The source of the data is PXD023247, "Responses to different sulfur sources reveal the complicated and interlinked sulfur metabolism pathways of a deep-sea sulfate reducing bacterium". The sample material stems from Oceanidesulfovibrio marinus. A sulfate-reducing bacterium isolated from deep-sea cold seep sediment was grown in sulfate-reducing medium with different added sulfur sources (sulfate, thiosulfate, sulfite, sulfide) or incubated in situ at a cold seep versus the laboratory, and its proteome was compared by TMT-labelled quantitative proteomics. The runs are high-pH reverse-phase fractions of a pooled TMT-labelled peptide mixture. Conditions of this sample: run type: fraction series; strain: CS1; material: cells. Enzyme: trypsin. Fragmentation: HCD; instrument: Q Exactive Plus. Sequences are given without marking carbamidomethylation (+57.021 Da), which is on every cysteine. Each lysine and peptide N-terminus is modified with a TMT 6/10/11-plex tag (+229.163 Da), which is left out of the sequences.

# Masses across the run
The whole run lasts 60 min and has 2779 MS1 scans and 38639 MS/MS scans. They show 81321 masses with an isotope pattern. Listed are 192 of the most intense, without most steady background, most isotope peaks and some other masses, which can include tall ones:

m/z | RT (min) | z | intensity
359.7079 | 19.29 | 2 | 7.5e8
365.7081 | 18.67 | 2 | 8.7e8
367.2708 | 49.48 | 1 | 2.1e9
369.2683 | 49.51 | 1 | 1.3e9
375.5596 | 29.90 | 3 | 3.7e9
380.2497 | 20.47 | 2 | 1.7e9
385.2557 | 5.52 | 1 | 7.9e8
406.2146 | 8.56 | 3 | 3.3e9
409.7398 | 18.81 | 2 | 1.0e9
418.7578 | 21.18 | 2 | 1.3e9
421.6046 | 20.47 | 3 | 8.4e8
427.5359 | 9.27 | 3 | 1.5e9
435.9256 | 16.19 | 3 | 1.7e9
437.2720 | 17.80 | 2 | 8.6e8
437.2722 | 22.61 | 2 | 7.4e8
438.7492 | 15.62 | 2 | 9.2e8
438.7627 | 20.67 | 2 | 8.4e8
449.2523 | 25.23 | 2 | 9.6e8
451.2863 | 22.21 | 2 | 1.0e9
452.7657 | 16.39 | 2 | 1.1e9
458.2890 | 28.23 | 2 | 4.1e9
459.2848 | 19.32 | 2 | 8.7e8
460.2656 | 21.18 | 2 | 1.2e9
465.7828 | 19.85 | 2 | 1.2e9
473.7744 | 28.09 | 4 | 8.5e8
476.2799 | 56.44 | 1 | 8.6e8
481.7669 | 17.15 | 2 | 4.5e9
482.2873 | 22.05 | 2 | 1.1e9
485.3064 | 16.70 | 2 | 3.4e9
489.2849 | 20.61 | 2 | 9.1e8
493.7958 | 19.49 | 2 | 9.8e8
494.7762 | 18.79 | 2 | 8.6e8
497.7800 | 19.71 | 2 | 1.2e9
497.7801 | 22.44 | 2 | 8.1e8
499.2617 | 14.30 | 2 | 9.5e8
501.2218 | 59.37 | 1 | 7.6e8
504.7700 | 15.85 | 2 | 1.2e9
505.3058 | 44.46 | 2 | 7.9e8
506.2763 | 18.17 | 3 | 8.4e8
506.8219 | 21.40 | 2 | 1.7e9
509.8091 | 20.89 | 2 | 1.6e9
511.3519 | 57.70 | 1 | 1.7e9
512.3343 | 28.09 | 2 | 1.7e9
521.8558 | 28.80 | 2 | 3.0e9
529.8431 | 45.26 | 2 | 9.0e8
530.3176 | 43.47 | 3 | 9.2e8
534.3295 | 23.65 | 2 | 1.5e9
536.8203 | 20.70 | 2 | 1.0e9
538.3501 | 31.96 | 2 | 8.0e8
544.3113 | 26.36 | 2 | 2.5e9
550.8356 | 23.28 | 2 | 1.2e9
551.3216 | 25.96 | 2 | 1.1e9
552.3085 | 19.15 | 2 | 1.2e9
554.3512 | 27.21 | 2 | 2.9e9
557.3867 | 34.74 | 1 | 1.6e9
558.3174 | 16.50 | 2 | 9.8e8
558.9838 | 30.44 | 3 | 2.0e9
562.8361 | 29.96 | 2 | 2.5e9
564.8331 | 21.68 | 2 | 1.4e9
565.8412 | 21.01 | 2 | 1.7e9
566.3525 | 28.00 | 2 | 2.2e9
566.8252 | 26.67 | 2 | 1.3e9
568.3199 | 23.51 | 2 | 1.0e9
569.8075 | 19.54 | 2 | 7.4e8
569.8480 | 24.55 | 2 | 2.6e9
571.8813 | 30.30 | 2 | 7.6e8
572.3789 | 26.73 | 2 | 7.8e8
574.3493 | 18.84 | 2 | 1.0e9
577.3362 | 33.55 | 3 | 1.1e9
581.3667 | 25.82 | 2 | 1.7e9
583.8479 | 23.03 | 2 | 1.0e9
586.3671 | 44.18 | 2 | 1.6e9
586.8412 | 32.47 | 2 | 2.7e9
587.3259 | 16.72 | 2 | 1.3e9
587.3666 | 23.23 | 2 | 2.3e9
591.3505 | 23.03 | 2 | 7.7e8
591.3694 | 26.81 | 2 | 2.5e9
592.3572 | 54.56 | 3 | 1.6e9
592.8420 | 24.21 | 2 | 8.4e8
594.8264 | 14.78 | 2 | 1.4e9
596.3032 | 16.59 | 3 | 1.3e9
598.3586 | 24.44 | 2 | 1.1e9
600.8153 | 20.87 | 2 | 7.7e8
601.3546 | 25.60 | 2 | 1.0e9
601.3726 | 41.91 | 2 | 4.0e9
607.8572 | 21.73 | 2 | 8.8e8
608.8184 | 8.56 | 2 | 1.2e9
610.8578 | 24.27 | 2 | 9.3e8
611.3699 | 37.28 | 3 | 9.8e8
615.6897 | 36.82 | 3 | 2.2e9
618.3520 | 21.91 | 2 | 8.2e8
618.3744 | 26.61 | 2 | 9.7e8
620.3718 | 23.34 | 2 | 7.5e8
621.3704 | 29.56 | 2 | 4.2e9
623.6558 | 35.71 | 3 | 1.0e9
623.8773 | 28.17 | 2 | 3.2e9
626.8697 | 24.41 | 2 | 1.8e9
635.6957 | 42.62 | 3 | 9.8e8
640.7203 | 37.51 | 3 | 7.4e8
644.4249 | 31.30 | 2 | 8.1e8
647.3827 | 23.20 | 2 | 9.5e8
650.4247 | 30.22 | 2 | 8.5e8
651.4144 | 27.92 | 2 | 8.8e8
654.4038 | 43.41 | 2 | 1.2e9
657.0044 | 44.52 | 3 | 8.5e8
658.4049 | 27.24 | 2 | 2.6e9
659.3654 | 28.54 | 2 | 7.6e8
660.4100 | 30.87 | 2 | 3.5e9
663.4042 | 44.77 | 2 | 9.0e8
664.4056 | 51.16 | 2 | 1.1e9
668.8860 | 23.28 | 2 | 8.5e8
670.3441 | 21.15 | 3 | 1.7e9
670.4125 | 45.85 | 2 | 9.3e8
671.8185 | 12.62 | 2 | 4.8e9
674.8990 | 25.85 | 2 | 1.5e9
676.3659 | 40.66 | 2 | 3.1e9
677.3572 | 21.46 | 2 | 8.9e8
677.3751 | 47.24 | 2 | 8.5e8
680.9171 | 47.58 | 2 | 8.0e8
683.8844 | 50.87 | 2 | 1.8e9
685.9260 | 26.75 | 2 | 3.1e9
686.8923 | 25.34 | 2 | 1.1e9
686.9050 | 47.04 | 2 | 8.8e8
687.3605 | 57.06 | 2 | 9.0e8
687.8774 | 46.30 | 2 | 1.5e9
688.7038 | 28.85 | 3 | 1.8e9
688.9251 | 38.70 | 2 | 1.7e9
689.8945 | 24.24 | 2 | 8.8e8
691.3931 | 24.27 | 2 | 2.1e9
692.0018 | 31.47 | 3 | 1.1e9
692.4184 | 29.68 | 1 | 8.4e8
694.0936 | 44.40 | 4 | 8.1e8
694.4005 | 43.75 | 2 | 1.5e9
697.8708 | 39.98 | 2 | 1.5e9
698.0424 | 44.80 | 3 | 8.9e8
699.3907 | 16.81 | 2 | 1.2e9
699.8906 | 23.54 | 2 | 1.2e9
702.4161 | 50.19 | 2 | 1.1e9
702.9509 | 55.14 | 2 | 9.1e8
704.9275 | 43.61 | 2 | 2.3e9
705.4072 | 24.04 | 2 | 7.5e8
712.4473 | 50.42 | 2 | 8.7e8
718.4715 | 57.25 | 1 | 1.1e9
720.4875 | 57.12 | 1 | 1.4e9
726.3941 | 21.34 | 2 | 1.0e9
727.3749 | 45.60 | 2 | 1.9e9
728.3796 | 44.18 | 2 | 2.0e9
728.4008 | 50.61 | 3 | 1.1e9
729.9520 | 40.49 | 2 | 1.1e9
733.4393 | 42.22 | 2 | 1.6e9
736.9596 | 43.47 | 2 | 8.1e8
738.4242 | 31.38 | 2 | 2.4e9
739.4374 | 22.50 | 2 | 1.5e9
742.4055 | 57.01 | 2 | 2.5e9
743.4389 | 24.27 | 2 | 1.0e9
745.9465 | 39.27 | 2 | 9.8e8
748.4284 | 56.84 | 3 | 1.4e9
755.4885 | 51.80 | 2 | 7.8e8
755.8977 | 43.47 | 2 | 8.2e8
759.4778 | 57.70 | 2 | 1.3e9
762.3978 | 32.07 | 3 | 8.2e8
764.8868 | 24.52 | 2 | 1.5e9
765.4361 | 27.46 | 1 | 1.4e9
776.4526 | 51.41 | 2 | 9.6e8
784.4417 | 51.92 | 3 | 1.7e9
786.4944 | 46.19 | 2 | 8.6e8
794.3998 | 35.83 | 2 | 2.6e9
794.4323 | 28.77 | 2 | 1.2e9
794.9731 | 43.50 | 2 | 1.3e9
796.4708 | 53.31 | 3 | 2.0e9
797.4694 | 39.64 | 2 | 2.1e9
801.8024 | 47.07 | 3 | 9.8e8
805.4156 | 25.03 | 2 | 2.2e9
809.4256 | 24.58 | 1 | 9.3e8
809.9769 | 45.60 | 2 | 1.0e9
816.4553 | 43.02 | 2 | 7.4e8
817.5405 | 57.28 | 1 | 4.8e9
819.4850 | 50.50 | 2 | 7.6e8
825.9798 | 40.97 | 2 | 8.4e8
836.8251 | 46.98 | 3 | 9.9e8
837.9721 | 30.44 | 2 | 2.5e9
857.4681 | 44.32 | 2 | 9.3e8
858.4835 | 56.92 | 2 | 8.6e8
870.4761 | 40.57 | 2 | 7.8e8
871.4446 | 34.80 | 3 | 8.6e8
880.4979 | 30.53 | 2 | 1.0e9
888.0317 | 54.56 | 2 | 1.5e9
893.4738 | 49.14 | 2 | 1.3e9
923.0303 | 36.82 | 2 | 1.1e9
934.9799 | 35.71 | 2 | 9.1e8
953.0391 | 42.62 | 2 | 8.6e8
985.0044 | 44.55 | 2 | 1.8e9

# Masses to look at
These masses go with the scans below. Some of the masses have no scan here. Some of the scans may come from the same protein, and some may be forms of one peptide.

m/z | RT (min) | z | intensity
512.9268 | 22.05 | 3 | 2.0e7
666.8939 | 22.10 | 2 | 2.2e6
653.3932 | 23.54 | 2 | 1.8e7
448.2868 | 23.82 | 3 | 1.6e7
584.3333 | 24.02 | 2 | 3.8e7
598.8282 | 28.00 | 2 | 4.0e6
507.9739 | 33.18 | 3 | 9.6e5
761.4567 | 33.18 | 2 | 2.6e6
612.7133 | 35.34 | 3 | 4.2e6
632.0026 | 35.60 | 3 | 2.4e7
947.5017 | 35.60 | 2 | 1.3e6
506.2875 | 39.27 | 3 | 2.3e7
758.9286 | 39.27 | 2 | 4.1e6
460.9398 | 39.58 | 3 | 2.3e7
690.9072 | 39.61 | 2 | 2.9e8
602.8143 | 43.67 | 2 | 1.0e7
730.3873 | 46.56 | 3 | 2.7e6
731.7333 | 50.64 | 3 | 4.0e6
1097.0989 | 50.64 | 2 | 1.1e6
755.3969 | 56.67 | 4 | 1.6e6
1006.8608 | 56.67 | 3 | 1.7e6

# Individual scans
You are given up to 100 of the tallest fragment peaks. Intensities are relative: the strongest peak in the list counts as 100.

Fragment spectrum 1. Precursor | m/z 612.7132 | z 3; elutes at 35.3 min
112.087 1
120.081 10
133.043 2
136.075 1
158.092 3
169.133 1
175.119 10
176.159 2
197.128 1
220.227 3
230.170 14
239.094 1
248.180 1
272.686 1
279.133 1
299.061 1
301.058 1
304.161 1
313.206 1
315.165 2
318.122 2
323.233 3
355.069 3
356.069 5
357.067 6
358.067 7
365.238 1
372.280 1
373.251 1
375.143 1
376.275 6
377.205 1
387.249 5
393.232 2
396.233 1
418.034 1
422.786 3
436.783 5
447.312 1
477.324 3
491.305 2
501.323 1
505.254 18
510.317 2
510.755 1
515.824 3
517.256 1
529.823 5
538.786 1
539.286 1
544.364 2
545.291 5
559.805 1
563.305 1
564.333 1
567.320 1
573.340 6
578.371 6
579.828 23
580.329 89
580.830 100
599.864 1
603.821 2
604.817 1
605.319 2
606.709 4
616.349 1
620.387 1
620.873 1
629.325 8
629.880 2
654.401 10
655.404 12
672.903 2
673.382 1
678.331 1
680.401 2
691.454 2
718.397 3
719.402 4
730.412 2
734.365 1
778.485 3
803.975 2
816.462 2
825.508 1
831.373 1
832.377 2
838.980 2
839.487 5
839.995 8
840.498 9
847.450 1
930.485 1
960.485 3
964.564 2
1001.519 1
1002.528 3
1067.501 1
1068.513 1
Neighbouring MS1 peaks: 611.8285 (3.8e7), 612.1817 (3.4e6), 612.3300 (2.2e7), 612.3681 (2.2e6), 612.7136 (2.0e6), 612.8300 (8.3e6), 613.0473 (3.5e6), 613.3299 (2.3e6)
Likeliest peptide: KGEVWSLTTK
Confidence: fairly confident
Peak identities:
| m/z | ion |
|---|---|
| 376.275 | y1 |
| 477.324 | y2 |
| 578.371 | y3 |
| 691.454 | y4 |
| 778.485 | y5 |
| 964.564 | y6 |
| 387.249 | b3^2 |
| 436.783 | b4^2 |
| 529.823 | b5^2 |
| 573.340 | b6^2 |
| 629.880 | b7^2 |
| 680.401 | b8^2 |
| 616.349 | y9-18^2 |
| 564.333 | b6-18^2 |
| 620.873 | b7-18^2 |
| 606.709 | precursor-18^3 |
| 230.170 | intact tag |

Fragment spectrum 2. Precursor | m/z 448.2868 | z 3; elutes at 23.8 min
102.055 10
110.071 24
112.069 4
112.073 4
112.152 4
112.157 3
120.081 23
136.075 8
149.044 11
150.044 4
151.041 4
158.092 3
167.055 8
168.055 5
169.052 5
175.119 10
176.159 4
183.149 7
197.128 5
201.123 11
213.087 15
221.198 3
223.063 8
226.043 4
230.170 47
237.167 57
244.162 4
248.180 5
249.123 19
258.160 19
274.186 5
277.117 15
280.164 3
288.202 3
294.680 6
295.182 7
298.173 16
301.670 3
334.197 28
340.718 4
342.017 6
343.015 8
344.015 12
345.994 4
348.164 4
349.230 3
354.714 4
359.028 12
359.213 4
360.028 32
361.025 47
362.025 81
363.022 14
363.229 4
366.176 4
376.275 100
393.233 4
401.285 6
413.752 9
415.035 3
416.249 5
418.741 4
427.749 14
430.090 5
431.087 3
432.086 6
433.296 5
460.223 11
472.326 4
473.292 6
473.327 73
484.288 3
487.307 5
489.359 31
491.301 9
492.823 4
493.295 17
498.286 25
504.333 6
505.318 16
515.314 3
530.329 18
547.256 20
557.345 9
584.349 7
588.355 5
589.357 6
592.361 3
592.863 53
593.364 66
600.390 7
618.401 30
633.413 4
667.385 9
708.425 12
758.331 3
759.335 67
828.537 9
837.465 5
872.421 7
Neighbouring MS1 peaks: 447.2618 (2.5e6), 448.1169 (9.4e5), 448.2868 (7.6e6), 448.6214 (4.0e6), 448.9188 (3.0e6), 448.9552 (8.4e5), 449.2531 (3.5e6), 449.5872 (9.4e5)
Likeliest peptide: ERPLELK
Confidence: confident
Peak identities:
| m/z | ion |
|---|---|
| 376.275 | y1 |
| 489.359 | y2 |
| 618.401 | y3 |
| 828.537 | y5 |
| 492.823 | y6^2 |
| 359.213 | b1 |
| 515.314 | b2 |
| 258.160 | b2^2 |
| 363.229 | b4^2 |
| 427.749 | b5^2 |
| 484.288 | b6^2 |
| 600.390 | y3-18 |
| 498.286 | b2-17 |
| 298.173 | b3-17^2 |
| 708.425 | b4-17 |
| 354.714 | b4-17^2 |
| 837.465 | b5-17 |
| 418.741 | b5-18^2 |
| 102.055 | Imm-E |
| 230.170 | intact tag |

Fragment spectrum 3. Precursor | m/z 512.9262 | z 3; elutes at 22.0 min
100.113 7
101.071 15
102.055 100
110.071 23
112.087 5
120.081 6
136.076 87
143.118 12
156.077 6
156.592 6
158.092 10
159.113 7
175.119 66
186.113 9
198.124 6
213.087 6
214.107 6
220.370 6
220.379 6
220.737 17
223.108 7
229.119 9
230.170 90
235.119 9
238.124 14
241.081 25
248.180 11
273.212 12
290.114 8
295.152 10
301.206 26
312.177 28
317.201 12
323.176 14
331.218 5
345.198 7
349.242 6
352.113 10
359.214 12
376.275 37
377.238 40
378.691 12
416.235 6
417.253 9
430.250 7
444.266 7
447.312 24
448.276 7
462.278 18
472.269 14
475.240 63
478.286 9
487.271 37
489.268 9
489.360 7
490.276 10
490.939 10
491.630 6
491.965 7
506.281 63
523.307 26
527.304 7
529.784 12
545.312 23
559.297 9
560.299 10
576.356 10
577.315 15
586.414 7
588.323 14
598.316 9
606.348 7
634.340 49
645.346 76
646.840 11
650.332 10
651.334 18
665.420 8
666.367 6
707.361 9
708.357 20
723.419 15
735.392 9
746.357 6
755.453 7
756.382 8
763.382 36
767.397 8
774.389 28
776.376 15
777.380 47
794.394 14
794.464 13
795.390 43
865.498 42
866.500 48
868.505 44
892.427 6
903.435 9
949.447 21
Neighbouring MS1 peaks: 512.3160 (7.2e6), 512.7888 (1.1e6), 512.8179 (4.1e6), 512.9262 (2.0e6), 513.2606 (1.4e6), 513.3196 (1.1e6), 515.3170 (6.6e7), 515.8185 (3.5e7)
Likeliest peptide: FEQEEGLYHR
Confidence: confident
Peak identities:
| m/z | ion |
|---|---|
| 175.119 | y1 |
| 312.177 | y2 |
| 156.592 | y2^2 |
| 475.240 | y3 |
| 238.124 | y3^2 |
| 588.323 | y4 |
| 645.346 | y5 |
| 323.176 | y5^2 |
| 774.389 | y6 |
| 903.435 | y7 |
| 377.238 | b1 |
| 506.281 | b2 |
| 634.340 | b3 |
| 763.382 | b4 |
| 892.427 | b5 |
| 949.447 | b6 |
| 158.092 | y1-17 |
| 295.152 | y2-17 |
| 756.382 | y6-18 |
| 378.691 | y6-18^2 |
| 746.357 | b4-17 |
| 349.242 | a1 |
| 478.286 | a2 |
| 606.348 | a3 |
| 735.392 | a4 |
| 101.071 | Imm-Q |
| 102.055 | Imm-E |
| 110.071 | Imm-H |
| 112.087 | Imm-R-17 |
| 120.081 | Imm-F |
| 136.076 | Imm-Y |
| 230.170 | intact tag |

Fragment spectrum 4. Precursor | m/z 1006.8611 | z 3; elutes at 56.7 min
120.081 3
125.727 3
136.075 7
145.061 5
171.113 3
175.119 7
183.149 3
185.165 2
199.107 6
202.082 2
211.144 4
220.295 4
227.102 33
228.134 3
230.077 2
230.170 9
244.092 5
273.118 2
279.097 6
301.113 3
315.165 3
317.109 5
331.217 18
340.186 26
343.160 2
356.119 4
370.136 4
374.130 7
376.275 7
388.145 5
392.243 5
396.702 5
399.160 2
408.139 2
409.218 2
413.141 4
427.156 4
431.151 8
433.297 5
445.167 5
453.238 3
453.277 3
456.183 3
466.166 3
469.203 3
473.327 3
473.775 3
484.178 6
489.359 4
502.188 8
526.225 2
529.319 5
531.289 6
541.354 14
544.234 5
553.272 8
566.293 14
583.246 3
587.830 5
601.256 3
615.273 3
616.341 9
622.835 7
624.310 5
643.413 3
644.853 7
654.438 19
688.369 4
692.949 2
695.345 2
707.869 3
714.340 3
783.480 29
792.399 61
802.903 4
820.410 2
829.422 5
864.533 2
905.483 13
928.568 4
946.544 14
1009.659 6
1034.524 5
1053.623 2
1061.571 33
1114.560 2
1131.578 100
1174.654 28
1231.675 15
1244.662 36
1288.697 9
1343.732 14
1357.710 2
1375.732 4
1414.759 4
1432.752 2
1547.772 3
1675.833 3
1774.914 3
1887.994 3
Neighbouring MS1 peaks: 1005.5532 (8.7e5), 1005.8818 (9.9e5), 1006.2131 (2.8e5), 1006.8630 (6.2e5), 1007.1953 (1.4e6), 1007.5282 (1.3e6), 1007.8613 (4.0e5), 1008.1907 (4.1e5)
Likeliest peptide: TPLLEYDLGGSGN[Deamidated]GAVLPELPAAGSSFR
Confidence: confident
Peak identities:
| m/z | ion |
|---|---|
| 175.119 | y1 |
| 409.218 | y3 |
| 553.272 | y5 |
| 624.310 | y6 |
| 695.345 | y7 |
| 792.399 | y8 |
| 396.702 | y8^2 |
| 905.483 | y9 |
| 1034.524 | y10 |
| 1131.578 | y11 |
| 566.293 | y11^2 |
| 1244.662 | y12 |
| 622.835 | y12^2 |
| 1343.732 | y13 |
| 1414.759 | y14 |
| 331.217 | b1 |
| 541.354 | b3 |
| 654.438 | b4 |
| 783.480 | b5 |
| 946.544 | b6 |
| 1061.571 | b7 |
| 1174.654 | b8 |
| 1231.675 | b9 |
| 1288.697 | b10 |
| 1375.732 | b11 |
| 1432.752 | b12 |
| 1547.772 | b13 |
| 1675.833 | b15 |
| 1774.914 | b16 |
| 1887.994 | b17 |
| 1114.560 | y11-17 |
| 1357.710 | b11-18 |
| 145.061 | int(GS) |
| 171.113 | int(LG) |
| 183.149 | int(PL-28) |
| 199.107 | int(PE-28) |
| 202.082 | int(GGS) |
| 211.144 | int(PL) |
| 227.102 | int(PE) |
| 228.134 | int(LGG) |
| 230.077 | int(GN[Deamidated]G) |
| 244.092 | int(N[Deamidated]GA) |
| 279.097 | int(YD) |
| 301.113 | int(GN[Deamidated]GA) |
| 315.165 | int(LGGS) |
| 317.109 | int(GSGN[Deamidated]) |
| 340.186 | int(LPE) |
| 343.160 | int(DLGG) |
| 408.139 | int(EYD) |
| 120.081 | Imm-F |
| 136.075 | Imm-Y |
| 230.170 | intact tag |

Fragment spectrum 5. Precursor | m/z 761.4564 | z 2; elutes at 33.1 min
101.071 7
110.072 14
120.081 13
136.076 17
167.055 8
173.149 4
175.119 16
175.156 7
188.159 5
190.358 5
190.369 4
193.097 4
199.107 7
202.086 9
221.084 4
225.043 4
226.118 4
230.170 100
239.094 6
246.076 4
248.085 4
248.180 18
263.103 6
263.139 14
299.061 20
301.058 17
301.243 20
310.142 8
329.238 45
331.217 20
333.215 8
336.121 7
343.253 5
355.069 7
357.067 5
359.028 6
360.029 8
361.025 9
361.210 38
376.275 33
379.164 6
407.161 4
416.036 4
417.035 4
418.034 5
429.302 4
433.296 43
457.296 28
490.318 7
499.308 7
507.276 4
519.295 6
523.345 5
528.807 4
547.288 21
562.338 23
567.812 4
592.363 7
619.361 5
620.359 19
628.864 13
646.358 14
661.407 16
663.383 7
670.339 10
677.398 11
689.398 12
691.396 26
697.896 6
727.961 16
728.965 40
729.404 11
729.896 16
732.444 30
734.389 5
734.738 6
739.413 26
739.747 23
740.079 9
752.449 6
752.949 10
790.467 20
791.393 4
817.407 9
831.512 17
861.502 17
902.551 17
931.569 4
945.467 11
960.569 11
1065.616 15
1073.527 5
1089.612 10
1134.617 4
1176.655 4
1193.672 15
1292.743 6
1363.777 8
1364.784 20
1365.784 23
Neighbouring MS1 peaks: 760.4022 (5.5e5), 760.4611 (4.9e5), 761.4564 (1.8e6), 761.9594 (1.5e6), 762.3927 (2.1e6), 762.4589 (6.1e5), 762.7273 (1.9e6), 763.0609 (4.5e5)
Likeliest peptide: VQYAVAVEGK
Confidence: confident
Peak identities:
| m/z | ion |
|---|---|
| 376.275 | y1 |
| 433.296 | y2 |
| 562.338 | y3 |
| 661.407 | y4 |
| 732.444 | y5 |
| 831.512 | y6 |
| 902.551 | y7 |
| 1065.616 | y8 |
| 1193.672 | y9 |
| 329.238 | b1 |
| 457.296 | b2 |
| 620.359 | b3 |
| 691.396 | b4 |
| 790.467 | b5 |
| 861.502 | b6 |
| 960.569 | b7 |
| 1089.612 | b8 |
| 1176.655 | y9-17 |
| 301.243 | a1 |
| 429.302 | a2 |
| 592.363 | a3 |
| 752.449 | precursor-18^2 |
| 101.071 | Imm-Q |
| 136.076 | Imm-Y |
| 230.170 | intact tag |
| 752.949 | precursor-18^2 M+1 |

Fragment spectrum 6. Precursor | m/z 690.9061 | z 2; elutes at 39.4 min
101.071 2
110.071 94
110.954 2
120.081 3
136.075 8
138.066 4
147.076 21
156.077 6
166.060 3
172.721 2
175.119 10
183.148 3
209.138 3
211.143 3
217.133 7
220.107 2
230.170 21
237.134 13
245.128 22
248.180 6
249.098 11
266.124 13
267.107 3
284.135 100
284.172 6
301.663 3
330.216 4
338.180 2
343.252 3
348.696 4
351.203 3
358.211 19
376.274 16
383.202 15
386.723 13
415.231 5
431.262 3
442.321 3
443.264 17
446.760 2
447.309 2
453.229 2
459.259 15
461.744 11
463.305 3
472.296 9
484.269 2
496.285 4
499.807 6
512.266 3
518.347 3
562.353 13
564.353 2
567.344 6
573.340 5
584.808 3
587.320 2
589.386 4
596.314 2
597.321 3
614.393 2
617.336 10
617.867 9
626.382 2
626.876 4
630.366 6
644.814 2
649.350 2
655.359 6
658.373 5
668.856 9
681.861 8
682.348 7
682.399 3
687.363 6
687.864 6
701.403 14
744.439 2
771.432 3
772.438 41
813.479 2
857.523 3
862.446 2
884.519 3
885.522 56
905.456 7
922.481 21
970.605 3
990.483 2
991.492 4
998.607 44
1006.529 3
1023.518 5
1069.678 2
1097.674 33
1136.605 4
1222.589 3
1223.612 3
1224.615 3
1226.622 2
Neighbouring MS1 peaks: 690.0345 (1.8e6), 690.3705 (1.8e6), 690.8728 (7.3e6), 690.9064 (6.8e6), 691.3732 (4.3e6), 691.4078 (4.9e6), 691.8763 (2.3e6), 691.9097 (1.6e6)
Likeliest peptide: ELTGAALLVHQ
Confidence: fairly confident
Alternative assignments: LETGAALLVHQ - doubtful
Peak identities under the best match:
| m/z | ion |
|---|---|
| 147.076 | y1 |
| 284.135 | y2 |
| 383.202 | y3 |
| 496.285 | y4 |
| 472.296 | b2 |
| 573.340 | b3 |
| 630.366 | b4 |
| 701.403 | b5 |
| 772.438 | b6 |
| 885.522 | b7 |
| 998.607 | b8 |
| 1097.674 | b9 |
| 617.867 | b10^2 |
| 266.124 | y2-18 |
| 267.107 | y2-17 |
| 744.439 | a6 |
| 857.523 | a7 |
| 970.605 | a8 |
| 1069.678 | a9 |
| 209.138 | int(VH-28) |
| 237.134 | int(VH) |
| 463.305 | int(LLVH) |
| 101.071 | Imm-Q |
| 110.071 | Imm-H |
| 230.170 | intact tag |

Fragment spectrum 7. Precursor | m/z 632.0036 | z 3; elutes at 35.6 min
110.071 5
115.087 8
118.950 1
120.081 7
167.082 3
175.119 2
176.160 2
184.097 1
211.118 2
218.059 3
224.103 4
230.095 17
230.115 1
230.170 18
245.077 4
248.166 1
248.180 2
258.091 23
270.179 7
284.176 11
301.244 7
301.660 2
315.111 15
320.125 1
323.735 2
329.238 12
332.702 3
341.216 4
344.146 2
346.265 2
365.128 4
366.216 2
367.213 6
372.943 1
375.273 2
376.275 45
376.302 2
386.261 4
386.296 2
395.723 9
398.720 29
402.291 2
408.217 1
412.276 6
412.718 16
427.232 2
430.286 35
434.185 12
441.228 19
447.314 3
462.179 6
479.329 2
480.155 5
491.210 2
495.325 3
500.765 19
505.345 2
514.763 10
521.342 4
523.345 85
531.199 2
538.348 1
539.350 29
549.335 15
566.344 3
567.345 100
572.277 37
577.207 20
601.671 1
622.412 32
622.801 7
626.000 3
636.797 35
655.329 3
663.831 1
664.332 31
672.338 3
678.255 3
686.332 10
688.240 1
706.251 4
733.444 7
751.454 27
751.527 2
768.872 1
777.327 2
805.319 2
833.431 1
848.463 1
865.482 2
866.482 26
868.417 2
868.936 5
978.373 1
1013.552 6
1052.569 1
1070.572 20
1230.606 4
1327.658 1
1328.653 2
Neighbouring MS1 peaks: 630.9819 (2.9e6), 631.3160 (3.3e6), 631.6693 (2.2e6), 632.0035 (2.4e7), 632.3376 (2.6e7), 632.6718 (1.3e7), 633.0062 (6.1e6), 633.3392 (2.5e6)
Likeliest peptide: VTHPCGFDEVFK
Confidence: confident
Peak identities:
| m/z | ion |
|---|---|
| 376.275 | y1 |
| 523.345 | y2 |
| 622.412 | y3 |
| 751.454 | y4 |
| 866.482 | y5 |
| 1013.552 | y6 |
| 1070.572 | y7 |
| 1230.606 | y8 |
| 1327.658 | y9 |
| 664.332 | y9^2 |
| 329.238 | b1 |
| 430.286 | b2 |
| 567.345 | b3 |
| 284.176 | b3^2 |
| 332.702 | b4^2 |
| 412.718 | b5^2 |
| 441.228 | b6^2 |
| 514.763 | b7^2 |
| 572.277 | b8^2 |
| 636.797 | b9^2 |
| 686.332 | b10^2 |
| 733.444 | y4-18 |
| 848.463 | y5-18 |
| 1052.569 | y7-18 |
| 655.329 | y9-18^2 |
| 412.276 | b2-18 |
| 549.335 | b3-18 |
| 301.244 | a1 |
| 402.291 | a2 |
| 539.350 | a3 |
| 626.000 | precursor-18^3 |
| 218.059 | int(CG) |
| 230.095 | int(PC-28) |
| 245.077 | int(DE) |
| 258.091 | int(PC) |
| 315.111 | int(PCG) |
| 320.125 | int(GFD) |
| 344.146 | int(DEV) |
| 365.128 | int(CGF) |
| 462.179 | int(PCGF) |
| 480.155 | int(CGFD) |
| 491.210 | int(FDEV) |
| 577.207 | int(PCGFD) |
| 706.251 | int(PCGFDE) |
| 110.071 | Imm-H |
| 120.081 | Imm-F |
| 230.170 | intact tag |
| 1328.653 | y9 M+1 |

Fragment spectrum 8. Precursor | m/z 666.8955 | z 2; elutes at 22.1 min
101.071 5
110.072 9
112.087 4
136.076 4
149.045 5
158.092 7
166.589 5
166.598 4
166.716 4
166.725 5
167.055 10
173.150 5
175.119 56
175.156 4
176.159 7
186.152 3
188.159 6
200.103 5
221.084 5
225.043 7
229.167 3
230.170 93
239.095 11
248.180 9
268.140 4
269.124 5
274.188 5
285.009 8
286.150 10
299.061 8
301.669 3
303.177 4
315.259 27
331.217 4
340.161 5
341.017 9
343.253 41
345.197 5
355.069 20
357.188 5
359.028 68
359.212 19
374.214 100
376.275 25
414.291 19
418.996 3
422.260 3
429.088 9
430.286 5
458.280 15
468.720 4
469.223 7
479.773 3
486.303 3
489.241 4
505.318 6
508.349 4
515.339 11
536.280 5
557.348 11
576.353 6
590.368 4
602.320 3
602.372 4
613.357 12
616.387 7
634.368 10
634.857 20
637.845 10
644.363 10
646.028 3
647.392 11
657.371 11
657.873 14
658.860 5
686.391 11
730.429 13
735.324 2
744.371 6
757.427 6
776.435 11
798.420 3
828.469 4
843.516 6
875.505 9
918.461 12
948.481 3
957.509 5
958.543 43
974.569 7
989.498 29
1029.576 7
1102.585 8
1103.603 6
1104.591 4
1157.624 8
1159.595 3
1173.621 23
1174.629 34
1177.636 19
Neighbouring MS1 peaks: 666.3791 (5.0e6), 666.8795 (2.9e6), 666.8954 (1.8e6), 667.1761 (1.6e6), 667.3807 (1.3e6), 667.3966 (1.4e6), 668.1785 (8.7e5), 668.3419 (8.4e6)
Likeliest peptide: EVVEAAEK
Confidence: fairly confident
Peak identities:
| m/z | ion |
|---|---|
| 376.275 | y1 |
| 505.318 | y2 |
| 576.353 | y3 |
| 647.392 | y4 |
| 776.435 | y5 |
| 875.505 | y6 |
| 974.569 | y7 |
| 359.212 | b1 |
| 458.280 | b2 |
| 557.348 | b3 |
| 686.391 | b4 |
| 757.427 | b5 |
| 828.469 | b6 |
| 957.509 | b7 |
| 331.217 | a1 |
| 430.286 | a2 |
| 230.170 | intact tag |

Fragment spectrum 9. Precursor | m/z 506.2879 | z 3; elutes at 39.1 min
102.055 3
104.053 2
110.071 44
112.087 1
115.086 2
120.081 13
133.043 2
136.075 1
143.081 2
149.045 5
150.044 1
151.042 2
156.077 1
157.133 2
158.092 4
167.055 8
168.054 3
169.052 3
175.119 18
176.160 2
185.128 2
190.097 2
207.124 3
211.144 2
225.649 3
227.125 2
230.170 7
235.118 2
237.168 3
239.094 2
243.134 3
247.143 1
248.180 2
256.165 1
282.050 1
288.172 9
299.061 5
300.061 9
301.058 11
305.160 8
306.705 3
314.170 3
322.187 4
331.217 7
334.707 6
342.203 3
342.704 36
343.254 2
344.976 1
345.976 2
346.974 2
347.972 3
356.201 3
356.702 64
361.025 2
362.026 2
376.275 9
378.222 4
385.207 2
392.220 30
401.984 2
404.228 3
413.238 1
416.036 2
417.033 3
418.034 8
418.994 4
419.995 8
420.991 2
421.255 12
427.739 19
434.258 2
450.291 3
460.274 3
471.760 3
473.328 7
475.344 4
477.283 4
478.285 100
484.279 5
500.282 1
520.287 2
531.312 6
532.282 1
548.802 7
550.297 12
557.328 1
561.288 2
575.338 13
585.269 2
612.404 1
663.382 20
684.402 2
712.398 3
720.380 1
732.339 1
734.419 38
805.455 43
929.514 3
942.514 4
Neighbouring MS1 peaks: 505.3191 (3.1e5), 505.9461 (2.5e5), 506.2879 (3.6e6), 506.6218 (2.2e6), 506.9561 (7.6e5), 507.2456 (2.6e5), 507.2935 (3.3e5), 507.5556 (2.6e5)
Likeliest peptide: TFPHAALEVFR
Confidence: confident
Peak identities:
| m/z | ion |
|---|---|
| 175.119 | y1 |
| 322.187 | y2 |
| 421.255 | y3 |
| 550.297 | y4 |
| 663.382 | y5 |
| 734.419 | y6 |
| 805.455 | y7 |
| 942.514 | y8 |
| 471.760 | y8^2 |
| 520.287 | y9^2 |
| 331.217 | b1 |
| 478.285 | b2 |
| 575.338 | b3 |
| 712.398 | b4 |
| 356.702 | b4^2 |
| 392.220 | b5^2 |
| 427.739 | b6^2 |
| 484.279 | b7^2 |
| 548.802 | b8^2 |
| 158.092 | y1-17 |
| 305.160 | y2-17 |
| 404.228 | y3-17 |
| 532.282 | y4-18 |
| 460.274 | b2-18 |
| 557.328 | b3-18 |
| 450.291 | a2 |
| 684.402 | a4 |
| 500.282 | precursor-18^3 |
| 115.086 | int(AA-28) |
| 143.081 | int(AA) |
| 157.133 | int(AL-28) |
| 185.128 | int(AL) |
| 207.124 | int(PH-28) |
| 235.118 | int(PH) |
| 243.134 | int(LE) |
| 247.143 | int(VF) |
| 256.165 | int(AAL) |
| 314.170 | int(ALE) |
| 342.203 | int(LEV) |
| 385.207 | int(AALE) |
| 413.238 | int(ALEV) |
| 102.055 | Imm-E |
| 110.071 | Imm-H |
| 112.087 | Imm-R-17 |
| 120.081 | Imm-F |
| 230.170 | intact tag |

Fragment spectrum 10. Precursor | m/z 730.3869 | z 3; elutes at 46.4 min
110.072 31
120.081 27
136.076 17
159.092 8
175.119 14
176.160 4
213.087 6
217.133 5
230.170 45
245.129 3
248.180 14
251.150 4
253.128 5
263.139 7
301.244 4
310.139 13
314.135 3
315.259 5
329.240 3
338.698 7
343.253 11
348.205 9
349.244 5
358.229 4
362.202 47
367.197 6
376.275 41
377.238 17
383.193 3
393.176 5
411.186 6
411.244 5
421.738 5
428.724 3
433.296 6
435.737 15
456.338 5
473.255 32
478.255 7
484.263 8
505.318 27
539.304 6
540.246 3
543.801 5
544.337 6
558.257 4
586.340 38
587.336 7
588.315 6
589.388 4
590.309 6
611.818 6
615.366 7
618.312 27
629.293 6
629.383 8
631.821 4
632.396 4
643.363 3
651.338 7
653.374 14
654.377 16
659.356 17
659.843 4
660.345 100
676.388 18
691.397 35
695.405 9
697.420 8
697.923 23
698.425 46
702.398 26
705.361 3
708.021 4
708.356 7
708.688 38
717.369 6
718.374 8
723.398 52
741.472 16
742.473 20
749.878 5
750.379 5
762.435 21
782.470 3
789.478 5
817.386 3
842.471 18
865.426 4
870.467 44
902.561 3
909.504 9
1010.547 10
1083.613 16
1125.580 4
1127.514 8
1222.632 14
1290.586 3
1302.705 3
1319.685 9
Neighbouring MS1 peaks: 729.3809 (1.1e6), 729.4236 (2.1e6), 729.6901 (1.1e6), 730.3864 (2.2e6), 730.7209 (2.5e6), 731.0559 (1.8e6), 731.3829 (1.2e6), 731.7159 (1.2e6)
Likeliest peptide: QDIHFPPDTFAWEK
Confidence: confident
Peak identities:
| m/z | ion |
|---|---|
| 376.275 | y1 |
| 505.318 | y2 |
| 691.397 | y3 |
| 762.435 | y4 |
| 909.504 | y5 |
| 1010.547 | y6 |
| 1125.580 | y7 |
| 1222.632 | y8 |
| 611.818 | y8^2 |
| 1319.685 | y9 |
| 660.345 | y9^2 |
| 358.229 | b1 |
| 473.255 | b2 |
| 586.340 | b3 |
| 723.398 | b4 |
| 362.202 | b4^2 |
| 870.467 | b5 |
| 435.737 | b5^2 |
| 484.263 | b6^2 |
| 590.309 | b8^2 |
| 749.878 | b11^2 |
| 651.338 | y9-18^2 |
| 631.821 | b9-18^2 |
| 705.361 | b10-18^2 |
| 695.405 | a4 |
| 842.471 | a5 |
| 213.087 | int(PD) |
| 217.133 | int(FP-28) |
| 245.129 | int(FP) |
| 251.150 | int(IH) |
| 310.139 | int(PPD) |
| 314.135 | int(PDT) |
| 411.186 | int(PPDT) |
| 558.257 | int(PPDTF) |
| 629.293 | int(PPDTFA) |
| 110.072 | Imm-H |
| 120.081 | Imm-F |
| 159.092 | Imm-W |
| 230.170 | intact tag |
| 750.379 | b11^2 M+1 |

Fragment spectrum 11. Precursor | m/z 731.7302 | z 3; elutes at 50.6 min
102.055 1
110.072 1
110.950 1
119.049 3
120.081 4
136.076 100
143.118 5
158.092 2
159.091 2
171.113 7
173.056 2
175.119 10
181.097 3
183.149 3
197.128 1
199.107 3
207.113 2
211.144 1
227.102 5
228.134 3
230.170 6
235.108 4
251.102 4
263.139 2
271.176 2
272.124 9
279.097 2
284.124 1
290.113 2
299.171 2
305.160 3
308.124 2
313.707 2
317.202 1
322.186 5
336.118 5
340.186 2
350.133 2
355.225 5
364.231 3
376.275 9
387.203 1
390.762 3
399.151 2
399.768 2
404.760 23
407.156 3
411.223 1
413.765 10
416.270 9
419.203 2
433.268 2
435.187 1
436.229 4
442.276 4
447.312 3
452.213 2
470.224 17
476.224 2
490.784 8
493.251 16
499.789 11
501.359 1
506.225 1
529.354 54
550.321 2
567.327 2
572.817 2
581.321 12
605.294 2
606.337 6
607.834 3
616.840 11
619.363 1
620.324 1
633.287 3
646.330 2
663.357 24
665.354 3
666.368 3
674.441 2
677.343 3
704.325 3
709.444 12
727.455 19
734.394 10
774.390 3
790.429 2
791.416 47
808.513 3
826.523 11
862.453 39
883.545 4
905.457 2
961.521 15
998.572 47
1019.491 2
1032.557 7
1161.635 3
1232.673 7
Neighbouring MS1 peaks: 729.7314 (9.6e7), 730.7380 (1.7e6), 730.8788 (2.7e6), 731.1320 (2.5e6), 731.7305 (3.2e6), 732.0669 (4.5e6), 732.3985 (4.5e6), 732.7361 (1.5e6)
Likeliest peptide: SVLPTVGDYAVAGAGLGNFR
Confidence: fairly confident
Peak identities:
| m/z | ion |
|---|---|
| 175.119 | y1 |
| 322.186 | y2 |
| 436.229 | y3 |
| 493.251 | y4 |
| 606.337 | y5 |
| 663.357 | y6 |
| 734.394 | y7 |
| 791.416 | y8 |
| 862.453 | y9 |
| 961.521 | y10 |
| 1032.557 | y11 |
| 317.202 | b1 |
| 416.270 | b2 |
| 529.354 | b3 |
| 727.455 | b5 |
| 826.523 | b6 |
| 883.545 | b7 |
| 998.572 | b8 |
| 1161.635 | b9 |
| 1232.673 | b10 |
| 158.092 | y1-17 |
| 305.160 | y2-17 |
| 419.203 | y3-17 |
| 476.224 | y4-17 |
| 646.330 | y6-17 |
| 774.390 | y8-17 |
| 709.444 | b5-18 |
| 808.513 | b6-18 |
| 501.359 | a3 |
| 143.118 | int(AV-28) |
| 171.113 | int(AV) |
| 173.056 | int(GD) |
| 181.097 | int(PT-18) |
| 183.149 | int(LP-28) |
| 199.107 | int(PT) |
| 207.113 | int(YA-28) |
| 211.144 | int(LP) |
| 228.134 | int(VAG) |
| 235.108 | int(YA) |
| 251.102 | int(DY-28) |
| 272.124 | int(VGD) |
| 279.097 | int(DY) |
| 299.171 | int(AVAG) |
| 336.118 | int(GDY) |
| 350.133 | int(DYA) |
| 407.156 | int(GDYA) |
| 435.187 | int(VGDY) |
| 470.224 | int(PTVGD) |
| 633.287 | int(PTVGDY) |
| 120.081 | Imm-F |
| 136.076 | Imm-Y |
| 230.170 | intact tag |

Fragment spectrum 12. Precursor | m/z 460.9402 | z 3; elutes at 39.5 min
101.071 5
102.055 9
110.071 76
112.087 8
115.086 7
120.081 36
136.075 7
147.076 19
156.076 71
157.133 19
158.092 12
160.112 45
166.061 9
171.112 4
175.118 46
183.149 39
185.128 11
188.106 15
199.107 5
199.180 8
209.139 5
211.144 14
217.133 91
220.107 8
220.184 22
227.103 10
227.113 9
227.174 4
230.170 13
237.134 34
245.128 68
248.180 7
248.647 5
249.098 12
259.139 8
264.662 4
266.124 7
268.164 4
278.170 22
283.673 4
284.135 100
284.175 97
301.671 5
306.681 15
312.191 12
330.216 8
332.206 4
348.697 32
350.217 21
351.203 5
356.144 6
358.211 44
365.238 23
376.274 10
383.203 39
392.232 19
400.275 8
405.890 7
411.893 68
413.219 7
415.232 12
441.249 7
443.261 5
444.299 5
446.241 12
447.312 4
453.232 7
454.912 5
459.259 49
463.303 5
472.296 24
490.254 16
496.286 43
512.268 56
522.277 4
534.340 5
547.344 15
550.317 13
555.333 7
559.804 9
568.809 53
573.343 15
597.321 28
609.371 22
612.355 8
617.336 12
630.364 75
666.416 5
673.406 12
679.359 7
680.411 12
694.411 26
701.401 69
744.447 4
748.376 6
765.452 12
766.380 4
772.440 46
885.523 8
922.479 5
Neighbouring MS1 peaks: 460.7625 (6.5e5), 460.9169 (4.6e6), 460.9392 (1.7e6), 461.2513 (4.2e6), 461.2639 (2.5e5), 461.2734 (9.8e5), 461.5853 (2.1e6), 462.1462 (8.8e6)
The same neutral mass as scan 6, at another charge and at about the same time. Recurring here: scan 6's b4, b5, b6, b7, y1, y2, y3 and y4.
Likeliest peptide: ELTGAALLVHQ
Confidence: confident
Peak identities:
| m/z | ion |
|---|---|
| 147.076 | y1 |
| 284.135 | y2 |
| 383.203 | y3 |
| 496.286 | y4 |
| 248.647 | y4^2 |
| 609.371 | y5 |
| 680.411 | y6 |
| 472.296 | b2 |
| 573.343 | b3 |
| 630.364 | b4 |
| 701.401 | b5 |
| 772.440 | b6 |
| 885.523 | b7 |
| 266.124 | y2-18 |
| 555.333 | b3-18 |
| 612.355 | b4-18 |
| 444.299 | a2 |
| 673.406 | a5 |
| 744.447 | a6 |
| 350.217 | int(LVH) |
| 463.303 | int(LLVH) |
| 101.071 | Imm-Q |
| 102.055 | Imm-E |
| 110.071 | Imm-H |
| 230.170 | intact tag |

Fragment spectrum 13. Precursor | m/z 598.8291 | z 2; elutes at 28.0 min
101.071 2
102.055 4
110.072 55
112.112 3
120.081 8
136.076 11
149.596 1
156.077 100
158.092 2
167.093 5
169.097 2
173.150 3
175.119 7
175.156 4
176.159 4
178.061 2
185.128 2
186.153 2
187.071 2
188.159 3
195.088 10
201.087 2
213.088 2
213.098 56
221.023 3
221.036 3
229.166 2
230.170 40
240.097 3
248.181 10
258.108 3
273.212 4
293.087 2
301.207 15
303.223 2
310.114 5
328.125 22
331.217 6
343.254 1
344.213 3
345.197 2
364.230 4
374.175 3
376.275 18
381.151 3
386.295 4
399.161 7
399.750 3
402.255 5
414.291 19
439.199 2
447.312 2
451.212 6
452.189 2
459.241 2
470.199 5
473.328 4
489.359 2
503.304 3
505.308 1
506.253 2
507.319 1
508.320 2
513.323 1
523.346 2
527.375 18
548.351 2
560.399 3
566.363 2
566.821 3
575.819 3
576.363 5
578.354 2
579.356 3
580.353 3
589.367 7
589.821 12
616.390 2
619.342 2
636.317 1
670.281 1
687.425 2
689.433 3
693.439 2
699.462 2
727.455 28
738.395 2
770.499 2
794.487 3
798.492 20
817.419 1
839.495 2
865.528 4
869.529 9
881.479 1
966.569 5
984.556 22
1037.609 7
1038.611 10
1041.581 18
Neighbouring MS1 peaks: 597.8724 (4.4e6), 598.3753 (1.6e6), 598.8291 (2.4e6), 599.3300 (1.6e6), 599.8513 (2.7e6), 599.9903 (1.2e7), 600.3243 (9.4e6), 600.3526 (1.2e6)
Likeliest peptide: AILAEAADGH
Confidence: confident
Peak identities:
| m/z | ion |
|---|---|
| 156.077 | y1 |
| 213.098 | y2 |
| 328.125 | y3 |
| 399.161 | y4 |
| 470.199 | y5 |
| 670.281 | y7 |
| 301.207 | b1 |
| 414.291 | b2 |
| 527.375 | b3 |
| 727.455 | b5 |
| 798.492 | b6 |
| 869.529 | b7 |
| 984.556 | b8 |
| 1041.581 | b9 |
| 195.088 | y2-18 |
| 310.114 | y3-18 |
| 381.151 | y4-18 |
| 452.189 | y5-18 |
| 273.212 | a1 |
| 386.295 | a2 |
| 699.462 | a5 |
| 770.499 | a6 |
| 589.821 | precursor-18^2 |
| 185.128 | int(LA) |
| 187.071 | int(AD) |
| 201.087 | int(AE) |
| 258.108 | int(AAD) |
| 102.055 | Imm-E |
| 110.072 | Imm-H |
| 230.170 | intact tag |

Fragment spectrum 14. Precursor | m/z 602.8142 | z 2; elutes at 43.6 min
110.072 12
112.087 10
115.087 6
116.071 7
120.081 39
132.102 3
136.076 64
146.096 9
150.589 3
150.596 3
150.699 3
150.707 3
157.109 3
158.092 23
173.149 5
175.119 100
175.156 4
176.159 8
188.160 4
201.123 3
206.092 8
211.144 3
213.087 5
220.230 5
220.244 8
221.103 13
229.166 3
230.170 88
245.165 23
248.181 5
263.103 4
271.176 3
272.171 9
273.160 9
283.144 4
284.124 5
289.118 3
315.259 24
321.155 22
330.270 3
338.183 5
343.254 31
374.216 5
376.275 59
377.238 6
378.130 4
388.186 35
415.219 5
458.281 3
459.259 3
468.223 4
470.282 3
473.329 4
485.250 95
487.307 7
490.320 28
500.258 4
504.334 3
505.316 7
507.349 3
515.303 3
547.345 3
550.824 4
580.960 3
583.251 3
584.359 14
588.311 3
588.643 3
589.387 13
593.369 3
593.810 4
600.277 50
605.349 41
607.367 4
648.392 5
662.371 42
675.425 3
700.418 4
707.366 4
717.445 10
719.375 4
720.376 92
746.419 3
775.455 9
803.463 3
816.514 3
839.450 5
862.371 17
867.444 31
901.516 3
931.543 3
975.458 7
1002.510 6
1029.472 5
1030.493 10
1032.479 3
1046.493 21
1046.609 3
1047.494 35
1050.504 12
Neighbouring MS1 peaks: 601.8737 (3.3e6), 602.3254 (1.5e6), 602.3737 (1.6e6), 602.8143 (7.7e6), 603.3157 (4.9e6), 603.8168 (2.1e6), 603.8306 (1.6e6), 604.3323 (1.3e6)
Likeliest peptide: IFDDFYR
Confidence: confident
Peak identities:
| m/z | ion |
|---|---|
| 175.119 | y1 |
| 338.183 | y2 |
| 485.250 | y3 |
| 600.277 | y4 |
| 862.371 | y6 |
| 343.254 | b1 |
| 490.320 | b2 |
| 605.349 | b3 |
| 720.376 | b4 |
| 867.444 | b5 |
| 157.109 | y1-18 |
| 158.092 | y1-17 |
| 321.155 | y2-17 |
| 468.223 | y3-17 |
| 583.251 | y4-17 |
| 315.259 | a1 |
| 839.450 | a5 |
| 593.810 | precursor-18^2 |
| 263.103 | int(FD) |
| 378.130 | int(FDD) |
| 112.087 | Imm-R-17 |
| 120.081 | Imm-F |
| 136.076 | Imm-Y |
| 230.170 | intact tag |

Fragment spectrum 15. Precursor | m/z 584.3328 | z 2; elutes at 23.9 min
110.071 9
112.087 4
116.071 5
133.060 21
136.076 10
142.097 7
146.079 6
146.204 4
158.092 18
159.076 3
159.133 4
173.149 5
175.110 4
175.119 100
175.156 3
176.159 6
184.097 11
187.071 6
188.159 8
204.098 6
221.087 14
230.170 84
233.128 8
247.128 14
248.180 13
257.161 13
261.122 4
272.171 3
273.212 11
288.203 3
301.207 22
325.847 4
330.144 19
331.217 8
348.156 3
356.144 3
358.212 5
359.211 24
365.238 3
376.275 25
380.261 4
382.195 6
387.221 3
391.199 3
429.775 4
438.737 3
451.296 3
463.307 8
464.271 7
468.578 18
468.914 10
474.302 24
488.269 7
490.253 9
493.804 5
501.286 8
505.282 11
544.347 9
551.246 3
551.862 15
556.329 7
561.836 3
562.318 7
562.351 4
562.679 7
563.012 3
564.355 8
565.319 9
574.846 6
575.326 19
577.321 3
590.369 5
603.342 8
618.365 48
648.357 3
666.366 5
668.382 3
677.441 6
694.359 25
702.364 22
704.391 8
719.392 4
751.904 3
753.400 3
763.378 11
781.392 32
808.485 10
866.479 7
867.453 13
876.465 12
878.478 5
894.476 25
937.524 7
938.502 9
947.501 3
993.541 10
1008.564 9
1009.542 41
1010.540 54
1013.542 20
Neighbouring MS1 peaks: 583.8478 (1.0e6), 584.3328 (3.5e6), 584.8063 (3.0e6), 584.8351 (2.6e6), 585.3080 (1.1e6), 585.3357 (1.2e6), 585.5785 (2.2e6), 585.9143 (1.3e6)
Likeliest peptide: AYTESLVR
Confidence: confident
Peak identities:
| m/z | ion |
|---|---|
| 175.119 | y1 |
| 474.302 | y4 |
| 603.342 | y5 |
| 704.391 | y6 |
| 867.453 | y7 |
| 301.207 | b1 |
| 464.271 | b2 |
| 565.319 | b3 |
| 694.359 | b4 |
| 781.392 | b5 |
| 894.476 | b6 |
| 993.541 | b7 |
| 158.092 | y1-17 |
| 257.161 | y2-17 |
| 763.378 | b5-18 |
| 876.465 | b6-18 |
| 273.212 | a1 |
| 666.366 | a4 |
| 753.400 | a5 |
| 866.479 | a6 |
| 575.326 | precursor-18^2 |
| 112.087 | Imm-R-17 |
| 136.076 | Imm-Y |
| 230.170 | intact tag |

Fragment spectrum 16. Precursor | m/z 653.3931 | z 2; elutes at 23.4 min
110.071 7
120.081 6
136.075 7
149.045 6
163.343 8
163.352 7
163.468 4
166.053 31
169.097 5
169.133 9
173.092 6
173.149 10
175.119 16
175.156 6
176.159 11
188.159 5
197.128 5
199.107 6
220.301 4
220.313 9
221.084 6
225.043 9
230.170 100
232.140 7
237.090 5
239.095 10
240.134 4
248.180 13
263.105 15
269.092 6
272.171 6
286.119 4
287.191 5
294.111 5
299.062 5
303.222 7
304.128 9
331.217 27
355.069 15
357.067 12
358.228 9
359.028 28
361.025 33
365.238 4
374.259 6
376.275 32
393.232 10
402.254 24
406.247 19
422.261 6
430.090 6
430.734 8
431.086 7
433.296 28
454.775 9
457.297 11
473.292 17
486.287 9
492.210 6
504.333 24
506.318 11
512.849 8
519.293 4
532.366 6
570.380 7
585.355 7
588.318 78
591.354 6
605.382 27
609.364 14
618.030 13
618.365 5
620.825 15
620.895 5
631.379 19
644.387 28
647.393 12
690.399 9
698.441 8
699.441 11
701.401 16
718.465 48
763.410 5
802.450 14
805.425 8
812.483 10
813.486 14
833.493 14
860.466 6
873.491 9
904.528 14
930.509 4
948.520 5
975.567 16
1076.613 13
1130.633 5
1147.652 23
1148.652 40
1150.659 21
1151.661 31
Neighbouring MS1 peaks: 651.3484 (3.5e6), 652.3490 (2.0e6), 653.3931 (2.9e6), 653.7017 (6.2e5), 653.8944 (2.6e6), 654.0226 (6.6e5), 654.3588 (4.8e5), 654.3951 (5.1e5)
Likeliest peptide: TAADLTAGK
Confidence: confident
Peak identities:
| m/z | ion |
|---|---|
| 376.275 | y1 |
| 433.296 | y2 |
| 504.333 | y3 |
| 605.382 | y4 |
| 718.465 | y5 |
| 833.493 | y6 |
| 904.528 | y7 |
| 975.567 | y8 |
| 331.217 | b1 |
| 402.254 | b2 |
| 473.292 | b3 |
| 588.318 | b4 |
| 701.401 | b5 |
| 802.450 | b6 |
| 873.491 | b7 |
| 930.509 | b8 |
| 303.222 | a1 |
| 374.259 | a2 |
| 644.387 | precursor-18^2 |
| 230.170 | intact tag |

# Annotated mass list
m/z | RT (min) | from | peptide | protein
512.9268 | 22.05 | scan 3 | FEQEEGLYHR | O-antigen ligase family protein (A0ABX6NN92)
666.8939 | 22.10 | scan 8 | EVVEAAEK | O-antigen ligase family protein (A0ABX6NN92)
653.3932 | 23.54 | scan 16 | TAADLTAGK | HDOD domain-containing protein (A0ABX6NF85)
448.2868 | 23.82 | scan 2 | ERPLELK | histidine kinase (A0A6P1ZGL3)
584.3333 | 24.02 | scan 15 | AYTESLVR | O-antigen ligase family protein (A0ABX6NN92)
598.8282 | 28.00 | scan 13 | AILAEAADGH | Universal stress protein (A0A6P1ZC84)
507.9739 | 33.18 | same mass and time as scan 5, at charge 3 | VQYAVAVEGK | DUF4198 domain-containing protein (A0ABX6NCW3)
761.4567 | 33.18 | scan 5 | VQYAVAVEGK | DUF4198 domain-containing protein (A0ABX6NCW3)
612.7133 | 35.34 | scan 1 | KGEVWSLTTK | DUF4198 domain-containing protein (A0ABX6NCW3)
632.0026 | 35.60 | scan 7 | VTHPCGFDEVFK | O-antigen ligase family protein (A0ABX6NN92)
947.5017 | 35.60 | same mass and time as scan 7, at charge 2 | VTHPCGFDEVFK | O-antigen ligase family protein (A0ABX6NN92)
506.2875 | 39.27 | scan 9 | TFPHAALEVFR | HDOD domain-containing protein (A0ABX6NF85)
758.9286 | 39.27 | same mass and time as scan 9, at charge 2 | TFPHAALEVFR | HDOD domain-containing protein (A0ABX6NF85)
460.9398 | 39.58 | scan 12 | ELTGAALLVHQ | Universal stress protein (A0A6P1ZC84)
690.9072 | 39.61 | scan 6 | ELTGAALLVHQ | Universal stress protein (A0A6P1ZC84)
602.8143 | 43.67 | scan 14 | IFDDFYR | histidine kinase (A0A6P1ZGL3)
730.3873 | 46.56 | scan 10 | QDIHFPPDTFAWEK | O-antigen ligase family protein (A0ABX6NN92)
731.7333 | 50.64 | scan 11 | SVLPTVGDYAVAGAGLGNFR | O-antigen ligase family protein (A0ABX6NN92)
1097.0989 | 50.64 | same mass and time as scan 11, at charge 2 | SVLPTVGDYAVAGAGLGNFR | O-antigen ligase family protein (A0ABX6NN92)
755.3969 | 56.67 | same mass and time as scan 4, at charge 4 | TPLLEYDLGGSGN[Deamidated]GAVLPELPAAGSSFR | histidine kinase (A0A6P1ZGL3)
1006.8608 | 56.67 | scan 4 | TPLLEYDLGGSGN[Deamidated]GAVLPELPAAGSSFR | histidine kinase (A0A6P1ZGL3)

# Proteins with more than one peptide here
- Scans 1 and 5: 2 peptides of DUF4198 domain-containing protein (E8L03_04245, A0ABX6NCW3). These scans cover residues 104-113 and 230-239 of its 257 residues.
- Scans 2, 4 and 14: 3 peptides of histidine kinase (DQK91_09425, A0A6P1ZGL3). These scans cover residues 245-272, 491-497 and 593-599 of its 652 residues.
- Scans 3, 7, 8, 10, 11 and 15: 6 peptides of O-antigen ligase family protein (E8L03_20195, A0ABX6NN92). These scans cover residues 241-248, 361-370, 376-395, 565-576, 616-623 and 752-765 of its 770 residues.
- Scans 6, 12 and 13: 2 peptides of Universal stress protein (DQK91_17600, A0A6P1ZC84). These scans cover residues 233-242 and 270-280 of its 280 residues.
- Scans 9 and 16: 2 peptides of HDOD domain-containing protein (E8L03_10190, A0ABX6NF85). These scans cover residues 105-113 and 288-298 of its 420 residues.